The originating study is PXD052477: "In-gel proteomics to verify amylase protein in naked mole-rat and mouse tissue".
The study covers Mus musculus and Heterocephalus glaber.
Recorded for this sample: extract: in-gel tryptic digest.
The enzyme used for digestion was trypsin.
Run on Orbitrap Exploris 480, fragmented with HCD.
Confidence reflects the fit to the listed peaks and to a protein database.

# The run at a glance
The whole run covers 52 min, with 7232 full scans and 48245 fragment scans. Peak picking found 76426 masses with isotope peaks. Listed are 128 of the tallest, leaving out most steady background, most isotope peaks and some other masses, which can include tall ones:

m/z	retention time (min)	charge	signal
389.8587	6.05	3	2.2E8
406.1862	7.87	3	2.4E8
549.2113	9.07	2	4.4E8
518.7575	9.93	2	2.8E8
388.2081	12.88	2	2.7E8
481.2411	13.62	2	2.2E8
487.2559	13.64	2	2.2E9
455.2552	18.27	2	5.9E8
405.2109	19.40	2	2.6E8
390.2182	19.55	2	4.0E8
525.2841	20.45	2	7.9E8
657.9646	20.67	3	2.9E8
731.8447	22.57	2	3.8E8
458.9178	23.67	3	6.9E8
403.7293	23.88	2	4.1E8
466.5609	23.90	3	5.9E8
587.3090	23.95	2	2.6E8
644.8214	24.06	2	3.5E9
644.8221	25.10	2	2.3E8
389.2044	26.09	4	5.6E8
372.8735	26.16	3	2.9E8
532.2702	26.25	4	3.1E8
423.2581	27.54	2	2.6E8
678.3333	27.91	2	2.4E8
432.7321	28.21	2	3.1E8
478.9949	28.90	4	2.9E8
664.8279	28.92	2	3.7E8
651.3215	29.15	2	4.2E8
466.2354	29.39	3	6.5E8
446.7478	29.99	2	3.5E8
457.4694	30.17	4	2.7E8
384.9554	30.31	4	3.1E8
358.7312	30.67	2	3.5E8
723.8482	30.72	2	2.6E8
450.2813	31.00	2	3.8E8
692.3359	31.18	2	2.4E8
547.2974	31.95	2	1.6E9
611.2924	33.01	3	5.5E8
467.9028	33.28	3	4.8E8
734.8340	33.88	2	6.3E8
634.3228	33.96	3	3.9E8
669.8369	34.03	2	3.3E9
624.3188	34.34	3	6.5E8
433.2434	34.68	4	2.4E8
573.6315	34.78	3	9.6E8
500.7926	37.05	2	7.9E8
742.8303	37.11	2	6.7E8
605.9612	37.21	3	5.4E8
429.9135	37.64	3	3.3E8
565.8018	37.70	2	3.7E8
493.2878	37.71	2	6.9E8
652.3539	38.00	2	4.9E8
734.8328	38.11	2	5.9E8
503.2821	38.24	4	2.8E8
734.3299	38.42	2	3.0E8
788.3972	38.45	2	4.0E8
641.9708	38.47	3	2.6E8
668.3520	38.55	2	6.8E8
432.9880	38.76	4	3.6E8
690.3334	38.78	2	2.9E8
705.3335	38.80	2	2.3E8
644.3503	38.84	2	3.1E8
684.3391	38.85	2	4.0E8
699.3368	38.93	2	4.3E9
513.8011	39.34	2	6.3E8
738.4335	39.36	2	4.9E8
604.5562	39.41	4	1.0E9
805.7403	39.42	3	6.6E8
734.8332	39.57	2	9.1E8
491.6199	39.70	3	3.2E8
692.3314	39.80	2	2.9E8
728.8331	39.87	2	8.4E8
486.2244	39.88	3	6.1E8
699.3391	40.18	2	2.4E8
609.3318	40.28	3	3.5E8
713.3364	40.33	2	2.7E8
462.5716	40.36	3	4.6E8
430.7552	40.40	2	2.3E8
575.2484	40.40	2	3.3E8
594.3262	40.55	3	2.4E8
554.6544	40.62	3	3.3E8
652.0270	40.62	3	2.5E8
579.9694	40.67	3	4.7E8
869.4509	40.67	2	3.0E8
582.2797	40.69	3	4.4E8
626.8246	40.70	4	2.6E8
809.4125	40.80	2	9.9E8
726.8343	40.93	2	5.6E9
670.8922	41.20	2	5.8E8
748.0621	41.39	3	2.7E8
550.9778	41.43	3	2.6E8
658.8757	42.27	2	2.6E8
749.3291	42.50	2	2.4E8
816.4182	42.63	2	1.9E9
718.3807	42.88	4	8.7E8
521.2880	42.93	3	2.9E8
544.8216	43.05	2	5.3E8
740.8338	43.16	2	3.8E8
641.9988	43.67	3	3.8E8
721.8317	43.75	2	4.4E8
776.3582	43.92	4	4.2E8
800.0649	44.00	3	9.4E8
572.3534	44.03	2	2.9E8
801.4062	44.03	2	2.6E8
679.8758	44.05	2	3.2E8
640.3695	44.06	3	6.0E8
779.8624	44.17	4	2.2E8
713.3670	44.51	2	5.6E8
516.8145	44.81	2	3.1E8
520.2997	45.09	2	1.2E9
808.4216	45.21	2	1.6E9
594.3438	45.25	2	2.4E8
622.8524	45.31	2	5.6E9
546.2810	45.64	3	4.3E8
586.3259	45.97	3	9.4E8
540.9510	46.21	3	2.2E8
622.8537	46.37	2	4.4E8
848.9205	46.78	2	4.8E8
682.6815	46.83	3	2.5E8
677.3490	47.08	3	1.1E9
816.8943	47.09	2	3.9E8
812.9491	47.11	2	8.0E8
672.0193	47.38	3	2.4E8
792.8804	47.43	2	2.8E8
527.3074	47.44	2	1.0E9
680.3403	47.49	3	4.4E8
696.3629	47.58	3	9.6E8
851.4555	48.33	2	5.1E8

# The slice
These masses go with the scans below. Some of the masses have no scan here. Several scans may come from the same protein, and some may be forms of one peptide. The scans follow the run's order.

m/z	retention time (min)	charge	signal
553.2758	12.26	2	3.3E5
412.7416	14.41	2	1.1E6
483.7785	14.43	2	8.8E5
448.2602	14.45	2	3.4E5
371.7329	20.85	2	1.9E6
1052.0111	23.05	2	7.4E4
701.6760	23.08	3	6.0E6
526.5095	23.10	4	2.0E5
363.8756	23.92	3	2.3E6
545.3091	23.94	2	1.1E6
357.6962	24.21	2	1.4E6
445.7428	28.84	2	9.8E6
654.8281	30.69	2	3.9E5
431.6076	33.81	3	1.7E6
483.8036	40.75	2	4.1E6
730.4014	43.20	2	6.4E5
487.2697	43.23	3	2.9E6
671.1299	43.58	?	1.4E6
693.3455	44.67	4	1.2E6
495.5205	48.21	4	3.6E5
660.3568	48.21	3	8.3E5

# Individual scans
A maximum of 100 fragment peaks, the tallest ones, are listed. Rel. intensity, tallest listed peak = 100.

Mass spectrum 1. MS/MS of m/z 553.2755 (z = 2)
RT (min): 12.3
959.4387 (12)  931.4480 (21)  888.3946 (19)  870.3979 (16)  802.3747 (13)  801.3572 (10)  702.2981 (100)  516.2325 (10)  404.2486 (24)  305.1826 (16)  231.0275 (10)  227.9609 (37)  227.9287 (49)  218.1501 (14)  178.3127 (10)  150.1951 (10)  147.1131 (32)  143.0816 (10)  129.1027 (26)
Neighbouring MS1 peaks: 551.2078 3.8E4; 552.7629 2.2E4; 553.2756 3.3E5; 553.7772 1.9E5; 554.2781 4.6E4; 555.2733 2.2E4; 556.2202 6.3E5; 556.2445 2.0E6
Match: RNNMADVSAK (99%)
Peak labels: b6 702.30, y1 147.11, y1-H2O 129.10, y4 404.25, y9-H2O 931.45, b8 888.39, b8-H2O 870.40, y3 305.18, y2 218.15, b9 959.44, b7 801.36, b4 516.23

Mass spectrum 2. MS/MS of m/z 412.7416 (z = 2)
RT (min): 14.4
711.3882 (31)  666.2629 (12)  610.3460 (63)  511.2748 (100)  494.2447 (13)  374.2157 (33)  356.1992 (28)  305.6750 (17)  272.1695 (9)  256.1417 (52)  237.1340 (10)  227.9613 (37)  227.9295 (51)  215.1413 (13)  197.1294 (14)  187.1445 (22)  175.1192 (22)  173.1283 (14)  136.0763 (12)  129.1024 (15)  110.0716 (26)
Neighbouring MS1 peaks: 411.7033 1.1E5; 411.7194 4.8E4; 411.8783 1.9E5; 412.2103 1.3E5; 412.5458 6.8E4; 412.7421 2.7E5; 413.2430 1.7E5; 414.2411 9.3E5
Match: LTVHQAR (99%)
Peak labels: y4 511.27, y5 610.35, y4²⁺ 256.14, y3 374.22, y6 711.39, y6²⁺ 356.20, imm H 110.07, a2 187.14, y1 175.12, y5²⁺ 305.68, b2-H2O 197.13, y4-NH3 494.24, b2 215.14, internal VH 237.13

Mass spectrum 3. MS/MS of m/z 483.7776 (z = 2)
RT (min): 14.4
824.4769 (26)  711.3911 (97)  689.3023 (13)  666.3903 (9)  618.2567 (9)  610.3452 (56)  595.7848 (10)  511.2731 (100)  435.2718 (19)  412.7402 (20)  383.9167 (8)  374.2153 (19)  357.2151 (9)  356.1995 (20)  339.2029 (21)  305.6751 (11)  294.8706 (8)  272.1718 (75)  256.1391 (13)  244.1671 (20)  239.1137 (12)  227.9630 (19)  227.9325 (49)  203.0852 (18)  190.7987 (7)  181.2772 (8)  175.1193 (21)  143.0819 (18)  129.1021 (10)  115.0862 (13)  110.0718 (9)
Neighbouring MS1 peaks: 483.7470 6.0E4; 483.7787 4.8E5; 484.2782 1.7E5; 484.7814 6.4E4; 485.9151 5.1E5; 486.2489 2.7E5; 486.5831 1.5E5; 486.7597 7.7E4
Against scan 2, this peptide measures about 142.07 Da heavier. The two peak together, so the shorter may have broken off the longer in the ion source. Recurring here: that scan's y1, y3, y4, y4²⁺, y5, y5²⁺, y6 and y6²⁺. Shifted by that mass: that scan's b2 to 357.22 (b4 here).
Match: AALTVHQAR (99%)
Peak labels: y4 511.27, y6 711.39, y5 610.35, y7 824.48, b4-H2O 339.20, y1 175.12, y6²⁺ 356.20, y7²⁺ 412.74, y3 374.22, b2 143.08, y4²⁺ 256.14, a2 115.09, y5²⁺ 305.68, imm H 110.07, b4 357.22

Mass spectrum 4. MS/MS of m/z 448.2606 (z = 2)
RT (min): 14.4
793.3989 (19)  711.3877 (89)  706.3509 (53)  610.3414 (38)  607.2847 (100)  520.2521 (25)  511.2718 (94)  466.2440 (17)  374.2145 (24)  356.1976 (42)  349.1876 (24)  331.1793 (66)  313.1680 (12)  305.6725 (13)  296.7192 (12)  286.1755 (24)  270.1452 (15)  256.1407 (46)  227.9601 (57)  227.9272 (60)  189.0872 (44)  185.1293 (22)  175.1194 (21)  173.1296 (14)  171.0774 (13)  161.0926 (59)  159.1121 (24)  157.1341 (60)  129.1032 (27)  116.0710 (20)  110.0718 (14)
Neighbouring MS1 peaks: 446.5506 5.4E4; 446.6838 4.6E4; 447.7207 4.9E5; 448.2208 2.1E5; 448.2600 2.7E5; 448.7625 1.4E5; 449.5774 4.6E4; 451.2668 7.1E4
Relative to scan 3, this peptide measures about 71.03 Da lighter. The two peak together, so the shorter may have broken off the longer in the ion source. The peaks in common include scan 3's y1, y3, y4, y4²⁺, y5, y5²⁺, y6 and y6²⁺. Moved by the same mass: that scan's b4 to 286.18 (b3 here).
Match: ALTVHQAR (99%)
Peak labels: y4 511.27, y6 711.39, a2 157.13, y4²⁺ 256.14, y6²⁺ 356.20, y5 610.34, y3 374.21, b3 286.18, b2 185.13, y1 175.12, imm H 110.07, y5²⁺ 305.67

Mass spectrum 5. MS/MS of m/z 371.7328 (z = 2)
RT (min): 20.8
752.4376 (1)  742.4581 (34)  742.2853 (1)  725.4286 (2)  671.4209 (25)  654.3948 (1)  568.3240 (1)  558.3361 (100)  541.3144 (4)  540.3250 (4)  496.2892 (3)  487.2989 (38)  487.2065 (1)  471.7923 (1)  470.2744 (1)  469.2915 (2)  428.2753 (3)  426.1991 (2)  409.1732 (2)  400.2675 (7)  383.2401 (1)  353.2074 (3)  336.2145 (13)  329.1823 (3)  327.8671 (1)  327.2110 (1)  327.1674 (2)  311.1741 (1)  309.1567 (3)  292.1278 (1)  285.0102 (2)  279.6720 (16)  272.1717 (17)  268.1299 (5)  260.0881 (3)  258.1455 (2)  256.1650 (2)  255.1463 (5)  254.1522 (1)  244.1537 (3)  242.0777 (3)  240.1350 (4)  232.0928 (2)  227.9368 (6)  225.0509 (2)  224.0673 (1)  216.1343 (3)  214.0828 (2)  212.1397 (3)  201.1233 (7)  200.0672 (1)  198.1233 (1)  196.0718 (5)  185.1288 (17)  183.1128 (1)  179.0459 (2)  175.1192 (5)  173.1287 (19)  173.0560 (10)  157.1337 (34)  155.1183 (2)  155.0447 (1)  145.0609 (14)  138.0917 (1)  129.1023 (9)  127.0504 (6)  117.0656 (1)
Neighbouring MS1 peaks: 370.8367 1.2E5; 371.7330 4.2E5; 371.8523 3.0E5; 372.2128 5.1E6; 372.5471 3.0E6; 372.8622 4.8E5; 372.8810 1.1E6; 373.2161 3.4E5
Match: ALASKPR (70%); or ALSAKPR (5%); or none of these (25%)
These differ by one swap of neighbours.
Peak labels (first sequence): y5 558.34, y4 487.30, prec 742.46, a2 157.13, y6 671.42, y2 272.17, b2 185.13, y5²⁺ 279.67, y6²⁺ 336.21, y3 400.27, y1 175.12, y2-NH3 255.15, y5-NH3 541.31, y5-H2O 540.33, y4²⁺ 244.15, internal SK 216.13, b3 256.17, y4-H2O 469.29, y6-NH3 654.39, y6-H2O²⁺ 327.21, internal SK-H2O 198.12, y4-NH3 470.27, y3-NH3 383.24

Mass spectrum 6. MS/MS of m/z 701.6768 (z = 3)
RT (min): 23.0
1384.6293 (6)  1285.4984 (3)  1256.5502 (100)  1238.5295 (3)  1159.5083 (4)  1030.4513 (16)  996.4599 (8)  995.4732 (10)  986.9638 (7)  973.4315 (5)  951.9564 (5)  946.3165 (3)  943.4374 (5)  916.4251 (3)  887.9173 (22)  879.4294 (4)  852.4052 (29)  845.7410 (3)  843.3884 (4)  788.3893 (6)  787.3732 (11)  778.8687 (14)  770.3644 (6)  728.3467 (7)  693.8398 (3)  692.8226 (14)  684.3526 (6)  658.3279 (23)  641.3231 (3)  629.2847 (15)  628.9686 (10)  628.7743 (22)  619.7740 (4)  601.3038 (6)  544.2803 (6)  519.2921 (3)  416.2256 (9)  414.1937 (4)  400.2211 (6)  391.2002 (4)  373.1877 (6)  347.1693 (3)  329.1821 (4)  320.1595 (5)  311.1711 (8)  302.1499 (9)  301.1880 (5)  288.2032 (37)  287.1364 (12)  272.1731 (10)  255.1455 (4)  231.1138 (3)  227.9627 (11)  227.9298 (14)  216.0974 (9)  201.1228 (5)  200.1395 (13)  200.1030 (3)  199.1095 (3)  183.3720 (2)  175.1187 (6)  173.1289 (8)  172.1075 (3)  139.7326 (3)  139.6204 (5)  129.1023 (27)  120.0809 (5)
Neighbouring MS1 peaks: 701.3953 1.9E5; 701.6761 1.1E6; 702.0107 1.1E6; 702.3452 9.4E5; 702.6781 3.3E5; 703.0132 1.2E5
Match: ISQAFTAKPEGGEEGGQGSPR (99%)
Peak labels: y13 1256.55, y17²⁺ 852.41, y7 658.33, y18²⁺ 887.92, y13²⁺ 628.77, y11 1030.45, y16²⁺ 778.87, y14²⁺ 692.82, internal AK 200.14, internal SQA 287.14, y8 787.37, y20²⁺ 995.47, y2 272.17, internal AFT-H2O 302.15, internal SQ 216.10, y4 416.23, a2 173.13, b3-H2O 311.17, y20-NH3²⁺ 986.96, y15²⁺ 728.35, y14 1384.63, y1 175.12, y6 601.30, b4 400.22, y16-NH3²⁺ 770.36, y5 544.28, y10 973.43, y19-NH3²⁺ 943.44, imm F 120.08, internal AFT 320.16, a3 301.19, b2 201.12, y19²⁺ 951.96, y12 1159.51, y2-NH3 255.15, y13-H2O²⁺ 619.77, internal AFTA 391.20, b3 329.18, y17-H2O²⁺ 843.39, y9 916.43, y13-H2O 1238.53, y4-NH3²⁺ 200.10, internal QAF 347.17

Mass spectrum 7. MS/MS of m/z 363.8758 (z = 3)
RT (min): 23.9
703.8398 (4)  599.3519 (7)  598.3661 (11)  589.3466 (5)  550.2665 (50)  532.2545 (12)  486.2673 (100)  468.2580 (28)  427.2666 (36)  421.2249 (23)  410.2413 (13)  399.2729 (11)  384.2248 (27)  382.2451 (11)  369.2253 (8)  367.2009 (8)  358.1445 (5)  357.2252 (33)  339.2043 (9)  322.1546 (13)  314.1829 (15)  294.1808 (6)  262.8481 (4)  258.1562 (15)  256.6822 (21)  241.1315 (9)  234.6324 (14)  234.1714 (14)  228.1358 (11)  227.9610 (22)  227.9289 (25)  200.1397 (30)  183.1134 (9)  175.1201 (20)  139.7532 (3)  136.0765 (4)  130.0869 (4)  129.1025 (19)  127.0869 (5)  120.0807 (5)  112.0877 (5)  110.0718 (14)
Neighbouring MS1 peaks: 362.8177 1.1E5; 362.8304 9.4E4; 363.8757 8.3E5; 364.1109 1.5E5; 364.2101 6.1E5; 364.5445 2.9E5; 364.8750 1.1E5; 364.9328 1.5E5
Match: AKNLIEVM[+15.9949]R (99%)
Peak labels: y4-CH4SO 486.27, y4 550.27, b4 427.27, y3-CH4SO 357.23, b2 200.14, y3 421.22, y1 175.12, y2-CH4SO 258.16, b3 314.18, b4-NH3 410.24, y2 322.15, y4-H2O 532.25, a4 399.27, b2-NH3 183.11, y5-CH4SO 599.35, imm R-NH3 112.09

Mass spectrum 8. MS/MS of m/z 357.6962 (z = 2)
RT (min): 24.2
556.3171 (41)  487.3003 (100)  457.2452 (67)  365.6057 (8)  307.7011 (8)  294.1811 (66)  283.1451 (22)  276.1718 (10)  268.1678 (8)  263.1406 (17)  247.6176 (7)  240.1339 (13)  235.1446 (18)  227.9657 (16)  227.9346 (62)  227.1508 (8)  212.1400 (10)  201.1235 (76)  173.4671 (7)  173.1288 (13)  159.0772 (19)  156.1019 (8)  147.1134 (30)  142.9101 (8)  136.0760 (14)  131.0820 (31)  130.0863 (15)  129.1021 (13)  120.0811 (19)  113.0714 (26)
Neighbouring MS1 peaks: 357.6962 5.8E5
Match: unassigned

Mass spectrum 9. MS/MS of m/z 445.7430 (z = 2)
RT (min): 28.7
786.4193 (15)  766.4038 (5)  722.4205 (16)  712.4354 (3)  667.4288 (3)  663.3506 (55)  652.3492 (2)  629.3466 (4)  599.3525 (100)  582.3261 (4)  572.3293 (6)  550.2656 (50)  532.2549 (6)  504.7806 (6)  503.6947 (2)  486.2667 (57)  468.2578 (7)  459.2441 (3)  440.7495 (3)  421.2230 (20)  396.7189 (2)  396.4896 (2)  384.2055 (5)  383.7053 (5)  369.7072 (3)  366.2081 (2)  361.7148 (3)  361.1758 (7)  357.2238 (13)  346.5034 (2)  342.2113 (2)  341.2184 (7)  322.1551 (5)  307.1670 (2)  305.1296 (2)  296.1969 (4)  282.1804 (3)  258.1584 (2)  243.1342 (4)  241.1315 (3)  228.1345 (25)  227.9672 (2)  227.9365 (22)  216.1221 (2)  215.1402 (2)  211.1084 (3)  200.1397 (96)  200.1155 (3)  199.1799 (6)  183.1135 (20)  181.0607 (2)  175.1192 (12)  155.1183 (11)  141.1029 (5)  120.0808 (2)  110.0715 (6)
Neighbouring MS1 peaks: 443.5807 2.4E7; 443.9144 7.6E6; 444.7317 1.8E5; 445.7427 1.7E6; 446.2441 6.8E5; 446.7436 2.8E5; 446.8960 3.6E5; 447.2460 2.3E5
Against scan 7, this peptide measures about 199.13 Da lighter. Shared peaks include scan 7's y1, y2, y3 and y4. Moved by the same mass: scan 7's b4 to 228.13 (b2 here).
Match: NLIEVM[+15.9949]R (99%)
Peak labels: y5-CH4SO 599.35, a2 200.14, y4-CH4SO 486.27, y5 663.35, y4 550.27, b2 228.13, y3 421.22, y3-CH4SO 357.22, y1 175.12, b3 341.22, y4-H2O 532.25, y2 322.16, internal IE 243.13, y6-CH4SO 712.44, b2-NH3 211.11, y2-CH4SO 258.16, internal IE-CO 215.14, y2-NH3 305.13

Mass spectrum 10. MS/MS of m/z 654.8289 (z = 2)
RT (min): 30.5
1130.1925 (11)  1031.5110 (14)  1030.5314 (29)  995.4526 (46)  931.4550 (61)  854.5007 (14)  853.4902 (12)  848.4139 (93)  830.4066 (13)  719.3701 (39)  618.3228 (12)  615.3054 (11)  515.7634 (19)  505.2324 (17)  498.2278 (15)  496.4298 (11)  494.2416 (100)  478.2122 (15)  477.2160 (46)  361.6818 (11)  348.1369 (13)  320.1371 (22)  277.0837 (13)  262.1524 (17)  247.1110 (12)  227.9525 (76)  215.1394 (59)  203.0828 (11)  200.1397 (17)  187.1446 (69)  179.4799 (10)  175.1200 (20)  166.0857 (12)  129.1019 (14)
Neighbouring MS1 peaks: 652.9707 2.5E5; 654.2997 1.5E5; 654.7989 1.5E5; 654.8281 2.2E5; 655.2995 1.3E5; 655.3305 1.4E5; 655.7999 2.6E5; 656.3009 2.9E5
Match: TLVM[+15.9949]ETLNESR (99%)
Peak labels: y7 848.41, a2 187.14, y8-CH4SO 931.46, b2 215.14, y8 995.45, y6 719.37, y1 175.12, y4 505.23, y2 262.15, y8²⁺ 498.23, y7-H2O 830.41, internal M[+15.9949]E 277.08, internal VM[+15.9949] 247.11, y5 618.32

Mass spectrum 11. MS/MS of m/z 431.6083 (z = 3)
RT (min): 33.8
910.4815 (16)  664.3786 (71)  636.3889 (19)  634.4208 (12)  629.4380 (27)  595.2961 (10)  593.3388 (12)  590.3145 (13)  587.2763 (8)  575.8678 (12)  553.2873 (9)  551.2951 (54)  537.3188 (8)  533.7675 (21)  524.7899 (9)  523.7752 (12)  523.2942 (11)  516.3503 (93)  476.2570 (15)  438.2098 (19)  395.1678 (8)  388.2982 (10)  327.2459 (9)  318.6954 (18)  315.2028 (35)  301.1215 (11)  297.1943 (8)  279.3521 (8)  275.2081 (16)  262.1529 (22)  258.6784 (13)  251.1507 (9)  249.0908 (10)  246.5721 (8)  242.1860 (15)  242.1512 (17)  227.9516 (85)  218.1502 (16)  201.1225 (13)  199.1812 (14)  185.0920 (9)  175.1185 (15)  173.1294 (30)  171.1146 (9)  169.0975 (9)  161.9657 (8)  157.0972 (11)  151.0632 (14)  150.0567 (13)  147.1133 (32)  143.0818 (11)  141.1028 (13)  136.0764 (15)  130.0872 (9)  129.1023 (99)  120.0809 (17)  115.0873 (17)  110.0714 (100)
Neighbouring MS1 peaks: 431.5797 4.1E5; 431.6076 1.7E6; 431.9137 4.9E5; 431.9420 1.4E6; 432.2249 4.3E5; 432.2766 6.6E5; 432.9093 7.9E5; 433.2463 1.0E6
Match: AATHGLLLGALKK (99%)
Peak labels: imm H 110.07, y1-H2O 129.10, y5 516.35, b7 664.38, b6 551.30, y1 147.11, y6 629.44, b5 438.21, internal LGA 242.15, a2 115.09, y2 275.21, y5²⁺ 258.68, y11²⁺ 575.87, b2 143.08, y1-NH3 130.09

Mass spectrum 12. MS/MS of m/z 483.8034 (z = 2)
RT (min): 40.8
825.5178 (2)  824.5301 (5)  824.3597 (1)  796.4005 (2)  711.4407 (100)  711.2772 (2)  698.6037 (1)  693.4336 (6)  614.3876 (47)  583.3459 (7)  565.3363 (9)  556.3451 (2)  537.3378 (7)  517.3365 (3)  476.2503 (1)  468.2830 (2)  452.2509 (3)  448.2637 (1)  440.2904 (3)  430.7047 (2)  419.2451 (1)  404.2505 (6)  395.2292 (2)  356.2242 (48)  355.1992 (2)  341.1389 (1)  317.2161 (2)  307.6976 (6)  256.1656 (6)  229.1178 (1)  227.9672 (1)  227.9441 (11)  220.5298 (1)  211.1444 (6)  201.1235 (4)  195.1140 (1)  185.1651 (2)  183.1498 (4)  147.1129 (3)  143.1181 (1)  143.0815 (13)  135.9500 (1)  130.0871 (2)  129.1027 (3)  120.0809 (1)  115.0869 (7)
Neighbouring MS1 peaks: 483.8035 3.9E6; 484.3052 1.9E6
Match: AALPPLSGLK (99%)
Peak labels: y7 711.44, y7²⁺ 356.22, y6 614.39, b2 143.08, internal PPLSGL 565.34, a2 115.09, y7-H2O 693.43, y4 404.25, internal LP 211.14, y6²⁺ 307.70, b3 256.17, y8 824.53, internal LP-CO 183.15, internal LS 201.12, y5 517.34, y1 147.11, y1-H2O 129.10, internal PPLSG 452.25, internal PLSGL 468.28, y1-NH3 130.09, internal PPLS 395.23, internal PLSG 355.20, y3 317.22, internal PP 195.11

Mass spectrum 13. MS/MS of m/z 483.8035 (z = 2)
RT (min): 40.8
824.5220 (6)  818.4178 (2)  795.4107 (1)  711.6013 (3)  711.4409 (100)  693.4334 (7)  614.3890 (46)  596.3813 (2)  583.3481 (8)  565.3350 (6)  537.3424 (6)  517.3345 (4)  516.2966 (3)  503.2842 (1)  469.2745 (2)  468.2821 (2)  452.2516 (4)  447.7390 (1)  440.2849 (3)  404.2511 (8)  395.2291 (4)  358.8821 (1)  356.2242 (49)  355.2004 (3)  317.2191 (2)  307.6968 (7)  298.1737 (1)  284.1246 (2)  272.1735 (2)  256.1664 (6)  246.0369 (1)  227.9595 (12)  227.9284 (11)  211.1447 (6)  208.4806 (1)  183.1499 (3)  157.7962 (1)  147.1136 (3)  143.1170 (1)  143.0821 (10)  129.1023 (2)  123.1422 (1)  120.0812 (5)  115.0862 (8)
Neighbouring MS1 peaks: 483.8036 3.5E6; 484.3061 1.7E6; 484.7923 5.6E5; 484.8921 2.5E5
The same precursor as scan 12 and at about the same time. The peaks in common include that scan's y3, y4, y5, y6, y6²⁺, y7, y7²⁺ and y8.
Match: AALPPLSGLK (99%)
Peak labels: y7 711.44, y7²⁺ 356.22, y6 614.39, b2 143.08, a2 115.09, y4 404.25, y7-H2O 693.43, y6²⁺ 307.70, y8 824.52, internal LP 211.14, internal PPLSGL 565.34, b3 256.17, y5 517.33, internal PPLS 395.23, internal PPLSG 452.25, internal PLSG 355.20, internal LP-CO 183.15, y1 147.11, internal PLSGL 468.28, y1-H2O 129.10, y3 317.22, y6-H2O 596.38

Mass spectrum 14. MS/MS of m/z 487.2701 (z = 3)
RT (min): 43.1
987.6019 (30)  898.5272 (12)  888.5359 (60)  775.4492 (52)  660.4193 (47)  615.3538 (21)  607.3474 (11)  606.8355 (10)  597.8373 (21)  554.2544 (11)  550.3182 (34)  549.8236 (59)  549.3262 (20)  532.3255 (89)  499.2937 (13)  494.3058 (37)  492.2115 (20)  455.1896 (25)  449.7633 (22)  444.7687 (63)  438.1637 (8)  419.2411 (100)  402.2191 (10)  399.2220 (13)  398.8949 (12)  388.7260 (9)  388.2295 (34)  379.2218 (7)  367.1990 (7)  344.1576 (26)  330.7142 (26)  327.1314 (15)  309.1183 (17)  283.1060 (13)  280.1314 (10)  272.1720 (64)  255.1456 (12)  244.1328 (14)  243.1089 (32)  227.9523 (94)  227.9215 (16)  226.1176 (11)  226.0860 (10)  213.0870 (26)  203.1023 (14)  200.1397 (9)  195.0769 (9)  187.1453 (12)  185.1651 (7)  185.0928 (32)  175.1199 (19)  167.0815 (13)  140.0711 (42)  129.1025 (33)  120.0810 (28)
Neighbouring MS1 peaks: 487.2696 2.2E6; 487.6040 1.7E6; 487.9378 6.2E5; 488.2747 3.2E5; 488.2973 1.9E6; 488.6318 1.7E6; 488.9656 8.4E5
Match: ETNQVLDKLFPR (99%)
Peak labels: y3 419.24, y4 532.33, y2 272.17, y7²⁺ 444.77, y7 888.54, y9-NH3²⁺ 549.82, y6 775.45, y5 660.42, y8²⁺ 494.31, y6²⁺ 388.23, internal NQ 243.11, y8 987.60, imm F 120.08, y5²⁺ 330.71, b2-H2O 213.09, internal TNQ 344.16, b4-H2O 455.19, y10²⁺ 615.35, y9-H2O²⁺ 549.33, y1 175.12, b3-H2O 327.13, a2 203.10, y2-NH3 255.15, b5-H2O 554.25, y3-NH3 402.22, y10-NH3²⁺ 606.84, y6-H2O²⁺ 379.22

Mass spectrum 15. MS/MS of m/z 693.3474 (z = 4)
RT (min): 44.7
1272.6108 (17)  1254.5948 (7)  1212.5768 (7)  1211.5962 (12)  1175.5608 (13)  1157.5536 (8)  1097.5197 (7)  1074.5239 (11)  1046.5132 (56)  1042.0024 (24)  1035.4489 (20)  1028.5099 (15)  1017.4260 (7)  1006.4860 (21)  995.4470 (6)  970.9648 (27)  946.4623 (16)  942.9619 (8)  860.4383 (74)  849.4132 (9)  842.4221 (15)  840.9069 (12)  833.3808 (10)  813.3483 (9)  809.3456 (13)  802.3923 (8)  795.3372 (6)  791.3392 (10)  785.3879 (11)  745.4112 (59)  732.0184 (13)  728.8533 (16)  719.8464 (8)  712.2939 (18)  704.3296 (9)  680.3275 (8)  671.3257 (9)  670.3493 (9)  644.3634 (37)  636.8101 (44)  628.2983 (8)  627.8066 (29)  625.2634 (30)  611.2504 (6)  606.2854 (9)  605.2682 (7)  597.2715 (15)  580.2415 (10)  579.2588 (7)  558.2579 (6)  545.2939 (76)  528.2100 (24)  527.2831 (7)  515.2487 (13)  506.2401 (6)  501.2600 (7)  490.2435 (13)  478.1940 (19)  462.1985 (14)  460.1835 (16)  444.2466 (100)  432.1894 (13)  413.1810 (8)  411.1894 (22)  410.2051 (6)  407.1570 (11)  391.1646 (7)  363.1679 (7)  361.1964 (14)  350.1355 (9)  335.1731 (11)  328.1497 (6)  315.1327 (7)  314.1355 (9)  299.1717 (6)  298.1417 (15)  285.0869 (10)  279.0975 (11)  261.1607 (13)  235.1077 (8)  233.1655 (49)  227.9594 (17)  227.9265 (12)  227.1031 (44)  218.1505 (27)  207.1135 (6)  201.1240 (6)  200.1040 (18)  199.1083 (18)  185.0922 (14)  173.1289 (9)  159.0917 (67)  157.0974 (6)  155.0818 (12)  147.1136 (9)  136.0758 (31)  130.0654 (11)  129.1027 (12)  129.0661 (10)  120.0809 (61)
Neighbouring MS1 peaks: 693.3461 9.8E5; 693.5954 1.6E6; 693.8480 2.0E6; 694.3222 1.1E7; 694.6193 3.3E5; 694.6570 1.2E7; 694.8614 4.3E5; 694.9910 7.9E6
Match: FLEGLQAAGWQTEKHQLEVDEWR (99%)
Peak labels: imm W 159.09, imm F 120.08, a2 233.17, y15²⁺ 970.96, y17²⁺ 1042.00, y16²⁺ 1006.49, internal AAG 200.10, y7 946.46, y2 361.20, b2 261.16, y3 490.24, y9 1211.60, y13-NH3²⁺ 840.91, y8 1074.52, y12²⁺ 785.39, y6 833.38, y13²⁺ 849.41, y10²⁺ 670.35, y16³⁺ 671.33, y5 704.33, y4 605.27, y18-NH3²⁺ 1097.52, internal GLQ 299.17

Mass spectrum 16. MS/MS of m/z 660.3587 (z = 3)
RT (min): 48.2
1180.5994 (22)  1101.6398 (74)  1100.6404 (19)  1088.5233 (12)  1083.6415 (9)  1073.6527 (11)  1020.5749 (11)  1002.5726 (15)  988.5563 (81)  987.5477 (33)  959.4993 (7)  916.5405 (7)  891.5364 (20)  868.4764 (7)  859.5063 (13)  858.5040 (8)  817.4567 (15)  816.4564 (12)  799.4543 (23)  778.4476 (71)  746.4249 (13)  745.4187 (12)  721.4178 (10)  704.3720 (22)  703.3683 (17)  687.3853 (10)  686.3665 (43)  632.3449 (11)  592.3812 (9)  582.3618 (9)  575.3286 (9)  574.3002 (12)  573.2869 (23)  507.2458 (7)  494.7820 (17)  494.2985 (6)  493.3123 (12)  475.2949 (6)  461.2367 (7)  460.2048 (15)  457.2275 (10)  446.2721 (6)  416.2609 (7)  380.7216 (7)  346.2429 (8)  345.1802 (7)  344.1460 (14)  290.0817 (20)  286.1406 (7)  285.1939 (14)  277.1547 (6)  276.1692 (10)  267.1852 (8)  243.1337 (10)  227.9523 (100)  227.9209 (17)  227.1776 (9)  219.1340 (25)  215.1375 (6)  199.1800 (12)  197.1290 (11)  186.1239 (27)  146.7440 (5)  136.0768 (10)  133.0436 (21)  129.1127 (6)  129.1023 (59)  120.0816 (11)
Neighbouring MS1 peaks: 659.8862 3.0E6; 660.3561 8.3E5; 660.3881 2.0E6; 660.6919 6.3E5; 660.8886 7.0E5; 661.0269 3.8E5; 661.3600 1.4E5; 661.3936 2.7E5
Match: TKDDIIIC[+57.0215]EIGEVFKAK (99%)
Peak labels: y7 778.45, y1-H2O 129.10, b6 686.37, b5 573.29, b7 799.45, y10 1180.60, imm C(cam) 133.04, y8 891.54, b4 460.20, y9-H2O 1002.57, internal DDI 344.15, y4 493.31, b9 1088.52, y9 1020.57, imm F 120.08, internal DDII 457.23, y6 721.42, y5 592.38, y3 346.24, internal GEV 286.14, b8 959.50, b3 345.18, y7-H2O²⁺ 380.72, y8²⁺ 446.27
Likely also present: GKVPVTYLELLS, charge 2, m/z 659.89; its peaks: b2 186.12, y2 219.13, b3 285.19, b6 582.36, b7 745.42, b8 858.50, b9 987.55, b10 1100.64

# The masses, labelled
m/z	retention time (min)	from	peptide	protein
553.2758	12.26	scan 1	RNNMADVSAK	CUNH16orf58
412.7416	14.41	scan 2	LTVHQAR	CUNH16orf58
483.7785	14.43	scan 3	AALTVHQAR	CUNH16orf58
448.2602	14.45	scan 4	ALTVHQAR	CUNH16orf58
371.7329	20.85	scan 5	ALASKPR (uncertain)	-
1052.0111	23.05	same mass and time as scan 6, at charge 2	ISQAFTAKPEGGEEGGQGSPR	CUNH16orf58
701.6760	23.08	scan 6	ISQAFTAKPEGGEEGGQGSPR	CUNH16orf58
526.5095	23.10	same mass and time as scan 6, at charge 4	ISQAFTAKPEGGEEGGQGSPR	CUNH16orf58
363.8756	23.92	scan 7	AKNLIEVM[+15.9949]R	Samm50
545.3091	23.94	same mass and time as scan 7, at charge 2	AKNLIEVM[+15.9949]R	Samm50
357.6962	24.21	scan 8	no label	-
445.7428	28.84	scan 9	NLIEVM[+15.9949]R	Samm50
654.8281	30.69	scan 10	TLVM[+15.9949]ETLNESR	CUNH16orf58
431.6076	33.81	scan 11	AATHGLLLGALKK	CUNH16orf58
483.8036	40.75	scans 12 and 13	AALPPLSGLK	CUNH16orf58
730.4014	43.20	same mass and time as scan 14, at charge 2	ETNQVLDKLFPR	CUNH16orf58
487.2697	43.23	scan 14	ETNQVLDKLFPR	CUNH16orf58
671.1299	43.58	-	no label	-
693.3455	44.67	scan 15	FLEGLQAAGWQTEKHQLEVDEWR	CUNH16orf58
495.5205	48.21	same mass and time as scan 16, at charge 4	TKDDIIIC[+57.0215]EIGEVFKAK	Samm50
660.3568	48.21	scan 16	TKDDIIIC[+57.0215]EIGEVFKAK	Samm50

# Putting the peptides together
- Scans 1, 2, 3, 4, 6, 10, 11, 12, 13, 14 and 15: 10 peptides of RUS1 family protein C16orf58 homolog (CUNH16orf58, G5BYB7, Heterocephalus glaber). These scans cover residues 45-75, 213-231, 282-292, 382-394 and 423-457 of its 469 residues.
- Scans 7, 9 and 16: 3 peptides of Sorting and assembly machinery component 50 homolog (Samm50, Q8BGH2, Mus musculus). These scans cover residues 58-81 of its 469 residues.